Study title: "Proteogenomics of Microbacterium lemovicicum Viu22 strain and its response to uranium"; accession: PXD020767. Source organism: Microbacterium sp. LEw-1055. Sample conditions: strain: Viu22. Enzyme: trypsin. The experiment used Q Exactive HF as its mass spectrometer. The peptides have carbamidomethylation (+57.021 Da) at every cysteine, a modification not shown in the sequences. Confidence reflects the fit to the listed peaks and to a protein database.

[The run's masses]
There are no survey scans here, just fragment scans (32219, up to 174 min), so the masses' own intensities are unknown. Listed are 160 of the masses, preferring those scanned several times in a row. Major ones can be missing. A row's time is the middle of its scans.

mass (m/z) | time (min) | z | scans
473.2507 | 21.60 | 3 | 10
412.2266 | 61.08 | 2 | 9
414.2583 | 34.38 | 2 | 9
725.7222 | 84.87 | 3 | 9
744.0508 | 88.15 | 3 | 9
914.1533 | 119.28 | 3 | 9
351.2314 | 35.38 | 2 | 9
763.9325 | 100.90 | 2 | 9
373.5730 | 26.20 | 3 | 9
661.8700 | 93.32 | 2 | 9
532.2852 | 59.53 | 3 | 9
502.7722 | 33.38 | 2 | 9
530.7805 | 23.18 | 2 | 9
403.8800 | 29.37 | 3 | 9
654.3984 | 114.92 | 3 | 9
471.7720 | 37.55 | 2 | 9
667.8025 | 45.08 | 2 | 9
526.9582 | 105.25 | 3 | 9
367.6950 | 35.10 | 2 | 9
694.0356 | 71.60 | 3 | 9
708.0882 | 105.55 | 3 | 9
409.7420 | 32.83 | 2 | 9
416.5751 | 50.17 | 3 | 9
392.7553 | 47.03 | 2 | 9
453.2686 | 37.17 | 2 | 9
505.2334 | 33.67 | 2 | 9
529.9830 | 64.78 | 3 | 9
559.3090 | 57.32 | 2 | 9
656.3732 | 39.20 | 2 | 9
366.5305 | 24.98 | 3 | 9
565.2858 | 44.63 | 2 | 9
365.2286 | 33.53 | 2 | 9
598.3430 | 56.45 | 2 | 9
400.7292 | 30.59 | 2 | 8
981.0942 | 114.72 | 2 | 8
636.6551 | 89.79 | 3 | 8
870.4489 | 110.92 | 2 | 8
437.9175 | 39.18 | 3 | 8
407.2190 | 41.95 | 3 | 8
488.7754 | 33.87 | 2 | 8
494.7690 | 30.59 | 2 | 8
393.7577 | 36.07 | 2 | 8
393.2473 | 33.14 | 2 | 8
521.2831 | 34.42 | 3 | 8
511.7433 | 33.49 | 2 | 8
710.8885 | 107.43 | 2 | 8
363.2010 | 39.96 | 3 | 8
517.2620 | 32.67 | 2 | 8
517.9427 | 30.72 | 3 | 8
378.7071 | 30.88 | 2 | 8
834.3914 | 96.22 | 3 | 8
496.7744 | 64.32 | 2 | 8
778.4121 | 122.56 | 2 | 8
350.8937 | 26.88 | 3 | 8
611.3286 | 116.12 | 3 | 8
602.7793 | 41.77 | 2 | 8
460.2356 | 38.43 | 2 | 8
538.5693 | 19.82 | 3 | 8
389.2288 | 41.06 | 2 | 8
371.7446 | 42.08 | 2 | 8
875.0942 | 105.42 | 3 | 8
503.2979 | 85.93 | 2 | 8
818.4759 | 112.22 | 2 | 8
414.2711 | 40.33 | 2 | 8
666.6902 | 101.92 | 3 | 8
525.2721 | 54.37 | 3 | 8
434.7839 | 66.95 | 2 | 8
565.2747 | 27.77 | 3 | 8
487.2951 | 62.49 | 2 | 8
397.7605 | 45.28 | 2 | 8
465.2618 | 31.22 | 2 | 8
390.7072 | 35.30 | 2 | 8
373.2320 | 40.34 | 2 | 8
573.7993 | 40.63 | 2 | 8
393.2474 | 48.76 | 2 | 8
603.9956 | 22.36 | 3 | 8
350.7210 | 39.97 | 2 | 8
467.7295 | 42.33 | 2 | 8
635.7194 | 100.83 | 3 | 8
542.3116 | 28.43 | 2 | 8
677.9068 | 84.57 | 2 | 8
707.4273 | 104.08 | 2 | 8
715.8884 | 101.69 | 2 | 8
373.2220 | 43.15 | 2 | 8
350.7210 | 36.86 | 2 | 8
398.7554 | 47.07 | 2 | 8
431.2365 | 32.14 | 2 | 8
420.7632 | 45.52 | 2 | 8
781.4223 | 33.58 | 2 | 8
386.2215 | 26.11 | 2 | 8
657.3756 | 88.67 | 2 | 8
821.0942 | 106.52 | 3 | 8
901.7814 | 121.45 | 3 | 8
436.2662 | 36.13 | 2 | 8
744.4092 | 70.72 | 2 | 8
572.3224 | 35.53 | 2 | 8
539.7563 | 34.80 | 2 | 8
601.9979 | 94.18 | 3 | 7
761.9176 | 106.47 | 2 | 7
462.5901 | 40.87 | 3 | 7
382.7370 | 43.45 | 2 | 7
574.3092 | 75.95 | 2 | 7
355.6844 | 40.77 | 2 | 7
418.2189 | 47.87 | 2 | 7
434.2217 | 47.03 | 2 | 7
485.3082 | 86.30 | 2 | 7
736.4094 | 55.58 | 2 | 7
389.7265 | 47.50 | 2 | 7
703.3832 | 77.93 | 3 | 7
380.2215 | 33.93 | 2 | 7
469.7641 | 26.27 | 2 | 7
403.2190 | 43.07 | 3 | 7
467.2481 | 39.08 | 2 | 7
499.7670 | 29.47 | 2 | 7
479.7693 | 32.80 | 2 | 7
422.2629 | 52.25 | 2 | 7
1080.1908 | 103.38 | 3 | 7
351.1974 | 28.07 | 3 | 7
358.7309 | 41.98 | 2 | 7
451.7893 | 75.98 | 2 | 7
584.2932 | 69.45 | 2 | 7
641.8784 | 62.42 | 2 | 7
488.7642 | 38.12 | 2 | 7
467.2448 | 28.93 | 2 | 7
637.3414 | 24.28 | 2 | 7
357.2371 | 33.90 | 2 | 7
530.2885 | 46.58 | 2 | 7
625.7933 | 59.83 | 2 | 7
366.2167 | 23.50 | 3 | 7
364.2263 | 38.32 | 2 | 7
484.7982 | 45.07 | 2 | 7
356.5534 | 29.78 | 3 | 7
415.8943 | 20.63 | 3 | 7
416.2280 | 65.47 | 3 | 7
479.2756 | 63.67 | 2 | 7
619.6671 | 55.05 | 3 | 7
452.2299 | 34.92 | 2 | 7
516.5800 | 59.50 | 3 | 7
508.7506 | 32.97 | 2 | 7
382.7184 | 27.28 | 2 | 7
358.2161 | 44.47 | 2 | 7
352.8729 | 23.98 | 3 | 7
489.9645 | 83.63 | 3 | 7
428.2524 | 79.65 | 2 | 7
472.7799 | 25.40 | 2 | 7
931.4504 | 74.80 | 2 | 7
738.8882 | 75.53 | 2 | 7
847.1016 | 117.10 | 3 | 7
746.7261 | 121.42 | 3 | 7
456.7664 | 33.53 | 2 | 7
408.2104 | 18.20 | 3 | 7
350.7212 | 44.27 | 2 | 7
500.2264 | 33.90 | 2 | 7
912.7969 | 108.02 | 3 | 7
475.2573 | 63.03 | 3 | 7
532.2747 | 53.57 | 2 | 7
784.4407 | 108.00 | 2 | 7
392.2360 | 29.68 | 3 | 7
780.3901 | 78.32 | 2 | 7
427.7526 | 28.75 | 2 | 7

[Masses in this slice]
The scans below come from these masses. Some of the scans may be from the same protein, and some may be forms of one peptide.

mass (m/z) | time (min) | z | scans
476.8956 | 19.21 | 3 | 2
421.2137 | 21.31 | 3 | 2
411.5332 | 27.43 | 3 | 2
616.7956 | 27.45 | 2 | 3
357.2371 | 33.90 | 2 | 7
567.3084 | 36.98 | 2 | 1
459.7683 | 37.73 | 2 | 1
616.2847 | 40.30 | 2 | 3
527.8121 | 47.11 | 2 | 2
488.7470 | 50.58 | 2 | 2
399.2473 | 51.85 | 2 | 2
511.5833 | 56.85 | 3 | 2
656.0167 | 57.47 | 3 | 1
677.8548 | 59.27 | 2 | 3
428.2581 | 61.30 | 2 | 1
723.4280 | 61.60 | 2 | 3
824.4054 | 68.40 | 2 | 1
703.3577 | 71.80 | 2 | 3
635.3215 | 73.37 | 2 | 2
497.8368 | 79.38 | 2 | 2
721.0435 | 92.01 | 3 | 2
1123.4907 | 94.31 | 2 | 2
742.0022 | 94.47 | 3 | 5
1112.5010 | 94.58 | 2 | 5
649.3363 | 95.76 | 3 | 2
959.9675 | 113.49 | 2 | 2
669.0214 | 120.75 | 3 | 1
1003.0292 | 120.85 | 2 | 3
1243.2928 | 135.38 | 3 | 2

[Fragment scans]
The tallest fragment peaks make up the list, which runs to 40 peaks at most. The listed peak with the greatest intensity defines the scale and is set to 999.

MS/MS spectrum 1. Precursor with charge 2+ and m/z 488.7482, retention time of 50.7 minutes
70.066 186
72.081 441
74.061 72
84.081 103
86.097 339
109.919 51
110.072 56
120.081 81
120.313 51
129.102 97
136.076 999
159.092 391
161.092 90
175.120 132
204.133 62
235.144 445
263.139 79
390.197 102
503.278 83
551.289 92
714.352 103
Peak annotations:
175.12	y1 +R
551.29	y5
714.35	y6 +Y
263.14	b2 +VY
235.14	a2
72.08	imm(V)
74.06	imm(T)
120.08	imm(F)
136.08	imm(Y)
Candidates:
1. VYYFGATR	90%

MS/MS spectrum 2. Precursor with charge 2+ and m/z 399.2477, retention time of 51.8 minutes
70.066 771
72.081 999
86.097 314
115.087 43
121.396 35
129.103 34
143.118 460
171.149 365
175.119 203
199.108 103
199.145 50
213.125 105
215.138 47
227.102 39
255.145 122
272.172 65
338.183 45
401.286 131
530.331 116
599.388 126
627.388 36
Peak annotations:
175.12	y1 +R
401.29	y3 +LL
530.33	y4 +E
627.39	y5 +P
143.12	a2
199.11	PE-CO internal
227.10	PE internal
70.07	imm(P)
72.08	imm(V)
86.10	imm(L/I)
Candidates:
1. AVPELLR	95%

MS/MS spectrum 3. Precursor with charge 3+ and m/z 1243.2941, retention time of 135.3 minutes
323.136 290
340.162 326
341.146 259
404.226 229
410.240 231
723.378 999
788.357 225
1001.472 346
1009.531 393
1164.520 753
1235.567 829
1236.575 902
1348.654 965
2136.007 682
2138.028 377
Peak annotations:
404.23	y3 +TQR
723.38	y6 +TAF
1001.47	y8 +YD
1164.52	y9 +Y
1235.57	y10 +A
1348.65	y11 +L
2136.01	y18
340.16	b3-H2O
341.15	b3-NH3
410.24	PALQ internal
1236.58	y10 13C
Candidates:
1. QQTIPALQDGSINLIPEYNGNLLAYYDTAFTQR	60%
2. none of these	40%

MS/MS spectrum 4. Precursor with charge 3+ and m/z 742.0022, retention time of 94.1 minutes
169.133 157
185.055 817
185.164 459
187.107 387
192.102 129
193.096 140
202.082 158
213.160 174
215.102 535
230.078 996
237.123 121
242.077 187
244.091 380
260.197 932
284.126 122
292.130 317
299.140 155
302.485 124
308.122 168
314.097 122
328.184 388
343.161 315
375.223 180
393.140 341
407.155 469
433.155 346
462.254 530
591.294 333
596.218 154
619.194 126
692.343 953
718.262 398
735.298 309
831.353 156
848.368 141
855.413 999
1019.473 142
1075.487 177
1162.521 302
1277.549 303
Peak annotations:
260.20	y2 +LK
375.22	y3 +D
462.25	y4 +S
591.29	y5 +E
692.34	y6 +T
855.41	y7 +Y
1075.49	y9 +GY
1162.52	y10 +S
1277.55	y11 +D
230.08	b2 +DN
393.14	b3 +Y
735.30	b6 +QDV
848.37	b7 +L
619.19	b5-NH3
718.26	b6-NH3
831.35	b7-NH3
202.08	a2
185.16	VL-CO internal
187.11	DV-CO internal
213.16	VL internal
215.10	DV internal
244.09	QD internal
292.13	YQ internal
308.12	SGY internal
328.18	DVL internal
343.16	QDV internal
407.16	YQD internal
433.16	TESD internal
Candidates:
1. DNYQDVLVDSGYYTESDLK	99%

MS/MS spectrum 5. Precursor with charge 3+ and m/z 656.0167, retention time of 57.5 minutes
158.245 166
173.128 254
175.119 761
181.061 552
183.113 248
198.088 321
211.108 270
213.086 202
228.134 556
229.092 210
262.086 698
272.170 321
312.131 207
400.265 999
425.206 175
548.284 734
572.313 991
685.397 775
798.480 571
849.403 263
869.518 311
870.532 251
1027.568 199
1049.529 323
Peak annotations:
175.12	y1 +R
272.17	y2 +P
400.27	y3 +K
572.31	y5 +GD
685.40	y6 +L
798.48	y7 +L
869.52	y8 +A
228.13	b2 +LN
211.11	b2-NH3
213.09	PD internal
229.09	NN internal
Candidates:
1. LNNTLNGPDSAALLGDKPR	90%

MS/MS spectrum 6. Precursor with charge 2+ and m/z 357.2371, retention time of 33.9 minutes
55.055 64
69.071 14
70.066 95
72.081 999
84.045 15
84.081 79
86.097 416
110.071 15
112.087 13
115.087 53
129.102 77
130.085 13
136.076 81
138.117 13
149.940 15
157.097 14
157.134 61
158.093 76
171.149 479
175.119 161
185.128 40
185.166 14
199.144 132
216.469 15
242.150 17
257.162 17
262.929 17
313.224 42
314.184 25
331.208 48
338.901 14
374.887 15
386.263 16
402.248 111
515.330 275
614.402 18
Peak annotations:
175.12	y1 +R
331.21	y3 +GV
402.25	y4 +A
515.33	y5 +L
614.40	y6 +V
199.14	b2 +VV
158.09	y1-NH3
257.16	y2-NH3
314.18	y3-NH3
171.15	a2
129.10	GV-CO internal
157.10	GV internal
157.13	LA-CO internal
185.13	LA internal
242.15	LAG internal
72.08	imm(V)
86.10	imm(L/I)
112.09	imm(R-NH3)
Candidates:
1. VVLAGVR	90%
2. VVIAGVR	10%
Protein: L-glutamate gamma-semialdehyde dehydrogenase (MLI01_22830, A0A4Y4B6J0, Microbacterium maritypicum)

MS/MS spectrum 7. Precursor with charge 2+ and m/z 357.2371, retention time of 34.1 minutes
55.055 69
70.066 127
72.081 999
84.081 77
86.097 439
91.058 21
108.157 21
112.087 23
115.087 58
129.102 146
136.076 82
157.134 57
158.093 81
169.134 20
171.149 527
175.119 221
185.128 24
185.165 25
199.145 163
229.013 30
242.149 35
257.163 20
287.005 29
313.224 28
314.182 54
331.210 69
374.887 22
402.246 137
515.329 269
Same precursor as scan 6 and at about the same time. Recurring here: scan 6's b2, y1, y3, y4 and y5.
Peak annotations:
175.12	y1 +R
331.21	y3 +GV
402.25	y4 +A
515.33	y5 +L
199.15	b2 +VV
158.09	y1-NH3
257.16	y2-NH3
314.18	y3-NH3
171.15	a2
157.13	LA-CO internal
185.13	LA internal
242.15	LAG internal
72.08	imm(V)
86.10	imm(L/I)
112.09	imm(R-NH3)
Candidates:
1. VVLAGVR	90%
2. VVIAGVR	10%
Protein: L-glutamate gamma-semialdehyde dehydrogenase (MLI01_22830, A0A4Y4B6J0, Microbacterium maritypicum)

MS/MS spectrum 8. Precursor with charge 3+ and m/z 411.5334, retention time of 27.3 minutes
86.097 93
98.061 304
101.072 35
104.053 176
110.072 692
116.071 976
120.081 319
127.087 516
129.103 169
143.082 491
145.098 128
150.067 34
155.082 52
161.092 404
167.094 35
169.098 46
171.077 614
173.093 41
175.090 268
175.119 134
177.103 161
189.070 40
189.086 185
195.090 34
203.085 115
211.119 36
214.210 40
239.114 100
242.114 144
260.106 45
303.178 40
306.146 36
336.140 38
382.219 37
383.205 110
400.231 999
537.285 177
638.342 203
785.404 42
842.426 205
Peak annotations:
175.12	y1 +R
303.18	y3 +AG
400.23	y4 +P
537.29	y5 +H
638.34	y6 +T
785.40	y7 +F
842.43	y8 +G
189.09	b2 +ST
382.22	y4-H2O
383.21	y4-NH3
171.08	b2-H2O
242.11	b3-H2O
161.09	a2
145.10	TA-CO internal
155.08	TA-H2O internal
169.10	PA internal
173.09	TA internal
175.09	AM-CO internal
189.07	MG internal
203.09	AM internal
211.12	TH-CO internal
239.11	TH internal
260.11	AMG internal
306.15	GFT internal
336.14	MGF internal
104.05	imm(M)
110.07	imm(H)
120.08	imm(F)
Candidates:
1. STAMGFTHPAGR	99%

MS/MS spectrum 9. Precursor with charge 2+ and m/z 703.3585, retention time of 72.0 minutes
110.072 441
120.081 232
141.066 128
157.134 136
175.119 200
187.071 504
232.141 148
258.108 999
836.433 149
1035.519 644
Peak annotations:
175.12	y1 +R
232.14	y2 +G
836.43	y8
1035.52	y10 +AQ
187.07	b2 +AD
258.11	b3 +A
Candidates:
1. ADAIAQDAYAAIGR	90%

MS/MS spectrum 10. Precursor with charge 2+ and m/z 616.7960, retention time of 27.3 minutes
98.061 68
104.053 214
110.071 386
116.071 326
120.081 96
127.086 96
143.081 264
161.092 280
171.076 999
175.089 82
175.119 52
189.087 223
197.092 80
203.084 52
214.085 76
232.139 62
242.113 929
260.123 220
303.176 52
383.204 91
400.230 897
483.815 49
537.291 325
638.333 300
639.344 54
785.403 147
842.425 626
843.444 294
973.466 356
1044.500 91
Same neutral mass as scan 8, in a different charge state and at about the same time. Recurring here: scan 8's b2, y1, y3, y4, y5, y6, y7 and y8.
Peak annotations:
175.12	y1 +R
232.14	y2 +G
303.18	y3 +A
400.23	y4 +P
537.29	y5 +H
638.33	y6 +T
785.40	y7 +F
842.43	y8 +G
973.47	y9 +M
1044.50	y10 +A
189.09	b2 +ST
260.12	b3 +A
383.20	y4-NH3
171.08	b2-H2O
242.11	b3-H2O
161.09	a2
175.09	AM-CO internal
203.08	AM internal
104.05	imm(M)
110.07	imm(H)
120.08	imm(F)
Candidates:
1. STAMGFTHPAGR	99%

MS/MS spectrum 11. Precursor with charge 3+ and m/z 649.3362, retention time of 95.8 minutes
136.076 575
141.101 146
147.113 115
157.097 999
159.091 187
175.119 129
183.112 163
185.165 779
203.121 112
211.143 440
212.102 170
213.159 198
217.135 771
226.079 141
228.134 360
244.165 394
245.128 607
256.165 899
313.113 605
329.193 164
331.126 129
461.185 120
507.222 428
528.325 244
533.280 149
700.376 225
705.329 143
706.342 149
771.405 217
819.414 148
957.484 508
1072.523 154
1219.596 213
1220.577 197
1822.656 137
Peak annotations:
147.11	y1 +K
244.17	y2 +P
528.33	y4 +RQ
700.38	y6 +GD
771.41	y7 +A
957.48	y8 +W
1072.52	y9 +D
1219.60	y10 +F
157.10	b2 +GV
256.17	b3 +V
507.22	PFFD internal
159.09	imm(W)
Candidates:
1. GVVINPFFDWAGDRQPK	99%

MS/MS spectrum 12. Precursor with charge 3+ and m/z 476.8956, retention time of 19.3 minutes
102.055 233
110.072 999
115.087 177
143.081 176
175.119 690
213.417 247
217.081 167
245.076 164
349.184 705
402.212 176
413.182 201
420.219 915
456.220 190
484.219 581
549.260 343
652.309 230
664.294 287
Peak annotations:
175.12	y1 +R
349.18	y3 +SS
420.22	y4 +A
549.26	y5 +E
664.29	y6 +D
413.18	b4
484.22	b5 +A
652.31	b7 +PA
402.21	y4-H2O
456.22	a5
217.08	DE-CO internal
245.08	DE internal
102.06	imm(E)
110.07	imm(H)
Candidates:
1. STSHAPALDEASSR	99%

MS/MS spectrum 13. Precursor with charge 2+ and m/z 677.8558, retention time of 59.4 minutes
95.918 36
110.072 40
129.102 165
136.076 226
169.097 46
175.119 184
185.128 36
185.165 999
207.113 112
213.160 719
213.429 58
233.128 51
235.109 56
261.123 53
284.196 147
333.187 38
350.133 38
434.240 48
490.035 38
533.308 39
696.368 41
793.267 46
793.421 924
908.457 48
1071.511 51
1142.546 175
Peak annotations:
175.12	y1 +R
333.19	y3 +SA
434.24	y4 +T
533.31	y5 +V
696.37	y6 +Y
793.42	y7 +P
908.46	y8 +D
1071.51	y9 +Y
1142.55	y10 +A
213.16	b2 +VI
284.20	b3 +A
185.17	a2
185.13	IA internal
207.11	AY-CO internal
233.13	PY-CO internal
235.11	AY internal
261.12	PY internal
350.13	AYD internal
136.08	imm(Y)
Candidates:
1. VIAYDPYVTSAR	99%

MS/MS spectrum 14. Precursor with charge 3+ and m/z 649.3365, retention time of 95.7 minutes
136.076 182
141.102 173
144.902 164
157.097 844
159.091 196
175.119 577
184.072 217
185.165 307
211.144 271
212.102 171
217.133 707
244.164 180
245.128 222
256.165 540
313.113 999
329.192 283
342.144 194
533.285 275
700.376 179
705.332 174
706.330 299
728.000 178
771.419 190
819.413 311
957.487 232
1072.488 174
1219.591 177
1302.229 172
The same precursor as scan 11 and at about the same time. The peaks in common include scan 11's b2, b3, y2, y6, y7, y8 and y10.
Peak annotations:
244.16	y2 +PK
700.38	y6
771.42	y7 +A
957.49	y8 +W
1219.59	y10 +FD
157.10	b2 +GV
256.17	b3 +V
159.09	imm(W)
Candidates:
1. GVVINPFFDWAGDRQPK	90%

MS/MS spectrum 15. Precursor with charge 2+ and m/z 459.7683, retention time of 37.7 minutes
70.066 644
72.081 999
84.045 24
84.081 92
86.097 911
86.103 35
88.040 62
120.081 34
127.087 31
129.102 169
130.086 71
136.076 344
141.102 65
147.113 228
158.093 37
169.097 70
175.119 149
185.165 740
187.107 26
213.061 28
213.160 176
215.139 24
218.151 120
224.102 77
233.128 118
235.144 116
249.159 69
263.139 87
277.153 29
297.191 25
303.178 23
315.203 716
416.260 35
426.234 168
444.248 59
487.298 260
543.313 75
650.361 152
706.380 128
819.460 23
Peak annotations:
147.11	y1 +K
218.15	y2 +A
315.20	y3 +P
444.25	y4 +E
543.31	y5 +V
706.38	y6 +Y
819.46	y7 +L
213.16	b2 +VL
129.10	y1-H2O
130.09	y1-NH3
297.19	y3-H2O
426.23	y4-H2O
185.17	a2
141.10	PA-CO internal
169.10	PA internal
235.14	YV-CO internal
249.16	LY-CO internal
263.14	YV internal
277.15	LY internal
70.07	imm(P)
72.08	imm(V)
84.05	imm(E-H2O)
84.08	imm(K-NH3)
86.10	imm(L/I)
136.08	imm(Y)
Candidates:
1. VLYVEPAK	99%
Protein: a variant or close relative of Oligopeptidase B (DC432_02015, A0A2T7WWQ9, Microbacterium testaceum)

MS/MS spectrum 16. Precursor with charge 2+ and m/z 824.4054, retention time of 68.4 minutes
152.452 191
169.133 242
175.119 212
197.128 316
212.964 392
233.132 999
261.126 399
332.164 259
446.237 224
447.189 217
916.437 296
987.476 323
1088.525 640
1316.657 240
Peak annotations:
175.12	y1 +R
446.24	y4 +AEA
916.44	y9
987.48	y10 +A
1088.53	y11 +T
1316.66	y13 +DL
261.13	b2 +M[Oxidation]L
332.16	b3 +A
447.19	b4 +D
197.13	b2-CH4SO
233.13	a2
Candidates:
1. M[Oxidation]LADLTAGAVQDAEAR	99%

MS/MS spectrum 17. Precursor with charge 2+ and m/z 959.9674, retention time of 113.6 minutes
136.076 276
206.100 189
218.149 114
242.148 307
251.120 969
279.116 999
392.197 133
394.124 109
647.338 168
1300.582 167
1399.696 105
Peak annotations:
218.15	y2 +AK
647.34	y6
1300.58	y11
1399.70	y12 +V
279.12	b2 +MF
392.20	b3 +I
251.12	a2
242.15	IQ internal
394.12	DDY internal
136.08	imm(Y)
Candidates:
1. MFIQVDDYFLSNDLAK	90%

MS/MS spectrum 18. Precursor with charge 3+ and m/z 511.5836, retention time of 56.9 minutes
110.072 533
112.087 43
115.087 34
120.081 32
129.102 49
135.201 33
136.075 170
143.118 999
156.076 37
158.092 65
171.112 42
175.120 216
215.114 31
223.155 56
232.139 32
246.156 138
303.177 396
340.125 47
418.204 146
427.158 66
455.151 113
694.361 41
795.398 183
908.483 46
Peak annotations:
175.12	y1 +R
232.14	y2 +G
303.18	y3 +A
418.20	y4 +D
795.40	y7 +TYL
908.48	y8 +L
171.11	b2 +GI
158.09	y1-NH3
215.11	y2-NH3
143.12	a2
340.13	SDH internal
455.15	DSDH internal
110.07	imm(H)
112.09	imm(R-NH3)
136.08	imm(Y)
Candidates:
1. GIDSDHLTYLDAGR	99%

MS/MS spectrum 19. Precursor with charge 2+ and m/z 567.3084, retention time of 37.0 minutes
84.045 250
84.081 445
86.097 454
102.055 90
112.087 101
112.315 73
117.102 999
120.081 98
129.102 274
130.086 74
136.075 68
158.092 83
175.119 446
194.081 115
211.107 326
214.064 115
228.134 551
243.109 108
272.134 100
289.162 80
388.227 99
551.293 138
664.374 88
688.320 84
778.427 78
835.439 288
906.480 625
Peak annotations:
175.12	y1 +R
289.16	y2 +N
388.23	y3 +V
551.29	y4 +Y
664.37	y5 +L
778.43	y6 +N
835.44	y7 +G
906.48	y8 +A
228.13	b2 +VQ
158.09	y1-NH3
272.13	y2-NH3
211.11	b2-NH3
243.11	AGN internal
84.05	imm(Q-NH3)
86.10	imm(L/I)
112.09	imm(R-NH3)
136.08	imm(Y)
Candidates:
1. VQAGNLYVNR	99%
Protein: L-glutamate gamma-semialdehyde dehydrogenase (MLI01_22830, A0A4Y4B6J0, Microbacterium maritypicum)

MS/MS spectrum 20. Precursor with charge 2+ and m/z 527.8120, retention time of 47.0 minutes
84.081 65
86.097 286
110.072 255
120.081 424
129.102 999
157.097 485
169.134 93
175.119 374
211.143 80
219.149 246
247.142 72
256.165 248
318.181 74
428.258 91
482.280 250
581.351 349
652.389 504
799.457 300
Peak annotations:
175.12	y1 +R
482.28	y4 +AHV
581.35	y5 +V
652.39	y6 +A
799.46	y7 +F
157.10	b2 +GV
256.17	b3 +V
318.18	y6-NH3²⁺
129.10	a2
219.15	VF-CO internal
247.14	VF internal
110.07	imm(H)
120.08	imm(F)
Candidates:
1. GVVFAVAHVR	99%
Protein: Oligopeptidase B (DC432_02015, A0A2T7WWQ9, Microbacterium testaceum)

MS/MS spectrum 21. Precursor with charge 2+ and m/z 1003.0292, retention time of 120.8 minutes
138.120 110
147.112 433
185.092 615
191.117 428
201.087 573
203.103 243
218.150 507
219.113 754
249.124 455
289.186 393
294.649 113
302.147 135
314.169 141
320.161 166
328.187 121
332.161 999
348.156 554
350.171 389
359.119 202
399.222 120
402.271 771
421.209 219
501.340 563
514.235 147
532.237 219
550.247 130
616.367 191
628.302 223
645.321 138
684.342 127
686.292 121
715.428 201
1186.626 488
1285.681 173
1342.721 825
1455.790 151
Peak annotations:
147.11	y1 +K
218.15	y2 +A
289.19	y3 +A
402.27	y4 +L
501.34	y5 +V
616.37	y6 +D
715.43	y7 +V
1186.63	y11
1285.68	y12 +V
1342.72	y13 +G
1455.79	y14 +L
203.10	b2 +TT
350.17	b3 +F
421.21	b4 +A
550.25	b5 +E
185.09	b2-H2O
332.16	b3-H2O
532.24	b5-H2O
645.32	b6-H2O
191.12	FA-CO internal
201.09	AE internal
219.11	FA internal
249.12	TF internal
302.15	TFA-H2O internal
314.17	AEL internal
320.16	TFA internal
328.19	DIV internal
348.16	FAE internal
359.12	DQD internal
399.22	ELGV internal
Candidates:
1. TTFAELGVDQDIVDVLAAK	99%

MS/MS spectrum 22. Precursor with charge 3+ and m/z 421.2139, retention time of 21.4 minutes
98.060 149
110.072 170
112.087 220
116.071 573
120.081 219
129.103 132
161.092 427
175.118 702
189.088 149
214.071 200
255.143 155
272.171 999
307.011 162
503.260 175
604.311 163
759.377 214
Peak annotations:
175.12	y1 +R
272.17	y2 +P
759.38	y6
189.09	b2 +TS
503.26	b5 +TGR
255.14	y2-NH3
161.09	a2
112.09	imm(R-NH3)
120.08	imm(F)
Candidates:
1. TSTGRPNFEPR	90%

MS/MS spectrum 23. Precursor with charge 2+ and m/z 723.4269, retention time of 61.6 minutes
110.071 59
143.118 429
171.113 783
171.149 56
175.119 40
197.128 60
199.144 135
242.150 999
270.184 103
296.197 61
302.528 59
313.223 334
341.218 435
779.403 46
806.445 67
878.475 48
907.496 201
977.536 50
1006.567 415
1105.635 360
Peak annotations:
806.45	y6
907.50	y7 +T
1006.57	y8 +V
1105.64	y9 +V
171.11	b2 +VA
242.15	b3 +A
341.22	b4 +V
143.12	a2
313.22	a4
171.15	VV-CO internal
199.14	VV internal
Candidates:
1. VAAVVVTFNRLEK	99%

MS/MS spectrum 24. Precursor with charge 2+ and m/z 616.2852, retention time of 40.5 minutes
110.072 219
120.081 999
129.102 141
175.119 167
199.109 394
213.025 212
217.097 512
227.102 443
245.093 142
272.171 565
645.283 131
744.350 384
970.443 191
Peak annotations:
175.12	y1 +R
272.17	y2 +P
645.28	y5 +DEE
744.35	y6 +V
970.44	y8 +PE
245.09	b2-NH3
199.11	PE-CO internal
227.10	PE internal
120.08	imm(F)
Candidates:
1. FNPEVDEEPR	99%

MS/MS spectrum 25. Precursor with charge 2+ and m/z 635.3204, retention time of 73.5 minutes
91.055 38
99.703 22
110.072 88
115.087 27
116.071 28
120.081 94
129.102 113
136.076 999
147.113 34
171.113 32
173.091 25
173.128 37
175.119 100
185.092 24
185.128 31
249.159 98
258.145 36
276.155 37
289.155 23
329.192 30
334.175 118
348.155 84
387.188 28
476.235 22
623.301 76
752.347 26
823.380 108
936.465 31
Peak annotations:
147.11	y1 +K
276.16	y2 +E
476.24	y4 +AE
623.30	y5 +F
752.35	y6 +E
823.38	y7 +A
936.47	y8 +I
171.11	b2 +LG
334.18	b3 +Y
129.10	y1-H2O
258.15	y2-H2O
387.19	y3-H2O
185.13	IA internal
348.16	AEF internal
120.08	imm(F)
136.08	imm(Y)
Candidates:
1. LGYIAEFAEEK	99%

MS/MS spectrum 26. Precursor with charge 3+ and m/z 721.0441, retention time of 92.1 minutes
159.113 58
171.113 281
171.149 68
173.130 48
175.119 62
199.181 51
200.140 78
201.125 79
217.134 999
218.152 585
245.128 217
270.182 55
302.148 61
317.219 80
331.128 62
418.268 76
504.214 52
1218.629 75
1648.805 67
Peak annotations:
218.15	y2 +AK
317.22	y3 +V
159.11	y3²⁺
418.27	y4 +T
1218.63	y11
171.11	b2 +LG
270.18	b3 +V
200.14	y2-H2O
201.13	y2-NH3
217.13	PF-CO internal
245.13	PF internal
331.13	GSDA internal
504.21	PFGSD internal
Candidates:
1. LGVPFGSDAVGMRPDLMTVAK	90%

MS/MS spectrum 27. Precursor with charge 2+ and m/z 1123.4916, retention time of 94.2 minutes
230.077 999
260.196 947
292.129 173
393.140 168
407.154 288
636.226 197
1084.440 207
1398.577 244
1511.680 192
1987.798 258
Peak annotations:
260.20	y2 +LK
1511.68	y13
230.08	b2 +DN
393.14	b3 +Y
636.23	b5 +QD
1084.44	b9
292.13	YQ internal
407.15	YQD internal
Candidates:
1. DNYQDVLVDSGYYTESDLK plus a sodium ion in place of a proton (+21.982 Da), site not determined	40%
2. none of these	60%

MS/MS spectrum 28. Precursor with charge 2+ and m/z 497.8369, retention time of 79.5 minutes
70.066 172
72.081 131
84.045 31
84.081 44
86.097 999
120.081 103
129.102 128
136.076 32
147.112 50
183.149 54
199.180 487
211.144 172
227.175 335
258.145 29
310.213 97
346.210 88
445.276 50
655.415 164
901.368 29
Peak annotations:
147.11	y1 +K
346.21	y3 +AQ
445.28	y4 +V
655.42	y6 +PL
227.18	b2 +LL
129.10	y1-H2O
258.15	y2-NH3
199.18	a2
183.15	IP-CO internal
211.14	IP internal
310.21	PLV internal
70.07	imm(P)
72.08	imm(V)
84.05	imm(Q-NH3)
84.08	imm(K-NH3)
86.10	imm(L/I)
Candidates:
1. LLIPLVAQK	99%

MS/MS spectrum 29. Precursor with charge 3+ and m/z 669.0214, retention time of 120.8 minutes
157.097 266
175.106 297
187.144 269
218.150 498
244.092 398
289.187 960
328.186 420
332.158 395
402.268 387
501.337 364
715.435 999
Same neutral mass as scan 21, at another charge and at about the same time. Shared peaks include that scan's y2, y3, y4, y5 and y7.
Peak annotations:
218.15	y2 +AK
289.19	y3 +A
402.27	y4 +L
501.34	y5 +V
715.44	y7 +VD
332.16	b3-H2O
175.11	a2
157.10	GV internal
244.09	DQ internal
328.19	DIV internal
Candidates:
1. TTFAELGVDQDIVDVLAAK	90%

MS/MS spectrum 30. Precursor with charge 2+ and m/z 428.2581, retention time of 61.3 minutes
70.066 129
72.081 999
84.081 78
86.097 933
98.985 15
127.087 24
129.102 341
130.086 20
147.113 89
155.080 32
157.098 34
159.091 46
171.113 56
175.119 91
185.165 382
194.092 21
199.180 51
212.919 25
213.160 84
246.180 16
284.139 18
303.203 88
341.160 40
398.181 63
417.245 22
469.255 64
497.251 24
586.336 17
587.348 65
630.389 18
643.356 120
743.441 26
Peak annotations:
147.11	y1 +K
246.18	y2 +V
303.20	y3 +G
586.34	y5 +PW
643.36	y6 +G
213.16	b2 +VL
129.10	y1-H2O
130.09	y1-NH3
185.17	a2
127.09	GP-CO internal
155.08	GP internal
157.10	GV internal
171.11	LG internal
284.14	PW internal
341.16	GPW internal
398.18	GPWG internal
70.07	imm(P)
72.08	imm(V)
84.08	imm(K-NH3)
86.10	imm(L/I)
159.09	imm(W)
Candidates:
1. VLGPWGVK	99%
Protein: Cystathionine gamma-synthase (metB, A0A4Y3QMQ4, Microbacterium testaceum)

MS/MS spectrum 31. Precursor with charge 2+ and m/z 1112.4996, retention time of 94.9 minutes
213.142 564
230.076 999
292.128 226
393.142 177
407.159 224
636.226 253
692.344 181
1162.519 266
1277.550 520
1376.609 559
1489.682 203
Same neutral mass as scan 4, at another charge. The peaks in common include scan 4's b2, b3, y6, y10 and y11.
Peak annotations:
692.34	y6
1162.52	y10
1277.55	y11 +D
1376.61	y12 +V
1489.68	y13 +L
230.08	b2 +DN
393.14	b3 +Y
636.23	b5 +QD
292.13	YQ internal
Candidates:
1. DNYQDVLVDSGYYTESDLK	90%

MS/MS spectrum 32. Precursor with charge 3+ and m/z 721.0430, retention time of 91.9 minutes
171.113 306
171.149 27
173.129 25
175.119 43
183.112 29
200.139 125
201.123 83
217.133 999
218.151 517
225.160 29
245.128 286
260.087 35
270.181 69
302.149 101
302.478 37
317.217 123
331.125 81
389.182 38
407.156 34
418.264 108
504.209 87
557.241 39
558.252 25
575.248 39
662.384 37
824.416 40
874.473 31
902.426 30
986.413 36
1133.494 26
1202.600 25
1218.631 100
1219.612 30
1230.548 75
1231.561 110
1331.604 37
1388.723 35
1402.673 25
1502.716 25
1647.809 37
Same precursor as scan 26 and at about the same time. Recurring here: scan 26's b2, b3, y2, y3, y4 and y11.
Peak annotations:
218.15	y2 +AK
317.22	y3 +V
418.26	y4 +T
662.38	y6 +LM
874.47	y8 +PD
1218.63	y11 +GMR
1388.72	y13 +AV
1647.81	y16 +GSD
824.42	y16²⁺
171.11	b2 +LG
270.18	b3 +V
200.14	y2-H2O
201.12	y2-NH3
260.09	GSD internal
302.15	PFG internal
331.13	GSDA internal
389.18	PFGS internal
407.16	FGSD internal
504.21	PFGSD internal
575.25	PFGSDA internal
Candidates:
1. LGVPFGSDAVGMRPDLMTVAK	99%

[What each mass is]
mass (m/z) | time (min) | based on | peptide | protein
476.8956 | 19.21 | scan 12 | STSHAPALDEASSR | -
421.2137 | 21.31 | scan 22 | TSTGRPNFEPR | -
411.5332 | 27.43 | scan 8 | STAMGFTHPAGR | -
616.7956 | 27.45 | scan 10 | STAMGFTHPAGR | -
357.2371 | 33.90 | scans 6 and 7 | VVLAGVR | L-glutamate gamma-semialdehyde dehydrogenase (A0A4Y4B6J0)
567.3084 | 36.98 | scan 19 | VQAGNLYVNR | L-glutamate gamma-semialdehyde dehydrogenase (A0A4Y4B6J0)
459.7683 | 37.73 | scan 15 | VLYVEPAK | a variant or close relative of Oligopeptidase B (A0A2T7WWQ9)
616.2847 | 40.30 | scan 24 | FNPEVDEEPR | -
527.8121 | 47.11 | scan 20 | GVVFAVAHVR | Oligopeptidase B (A0A2T7WWQ9)
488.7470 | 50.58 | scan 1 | VYYFGATR | -
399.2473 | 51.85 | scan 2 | AVPELLR | -
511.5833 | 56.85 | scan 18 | GIDSDHLTYLDAGR | -
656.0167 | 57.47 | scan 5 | LNNTLNGPDSAALLGDKPR | -
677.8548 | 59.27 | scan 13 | VIAYDPYVTSAR | -
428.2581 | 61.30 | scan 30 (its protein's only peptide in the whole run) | VLGPWGVK | metB (rests on one peptide)
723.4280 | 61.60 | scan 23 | VAAVVVTFNRLEK | -
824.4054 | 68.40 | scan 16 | M[Oxidation]LADLTAGAVQDAEAR | -
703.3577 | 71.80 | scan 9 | ADAIAQDAYAAIGR | -
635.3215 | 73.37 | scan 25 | LGYIAEFAEEK | -
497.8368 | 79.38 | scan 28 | LLIPLVAQK | -
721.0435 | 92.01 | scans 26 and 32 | LGVPFGSDAVGMRPDLMTVAK | -
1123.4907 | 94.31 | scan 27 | DNYQDVLVDSGYYTESDLK with a sodium ion in place of a proton (+21.982 Da) (unlocalised) (only a guess) | -
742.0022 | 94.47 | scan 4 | DNYQDVLVDSGYYTESDLK | -
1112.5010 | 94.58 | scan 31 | DNYQDVLVDSGYYTESDLK | -
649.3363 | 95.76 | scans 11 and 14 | GVVINPFFDWAGDRQPK | -
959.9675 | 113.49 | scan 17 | MFIQVDDYFLSNDLAK | -
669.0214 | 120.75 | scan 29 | TTFAELGVDQDIVDVLAAK | -
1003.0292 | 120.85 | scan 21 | TTFAELGVDQDIVDVLAAK | -
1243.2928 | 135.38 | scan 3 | QQTIPALQDGSINLIPEYNGNLLAYYDTAFTQR (uncertain) | -

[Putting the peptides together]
- Scans 6, 7 and 19: 2 peptides of L-glutamate gamma-semialdehyde dehydrogenase (MLI01_22830, A0A4Y4B6J0, Microbacterium maritypicum). These scans cover residues 943-952 and 1084-1090 of its 1216 residues.
- Scans 15 and 20: 2 peptides of Oligopeptidase B (DC432_02015, A0A2T7WWQ9, Microbacterium testaceum) or of its close relatives.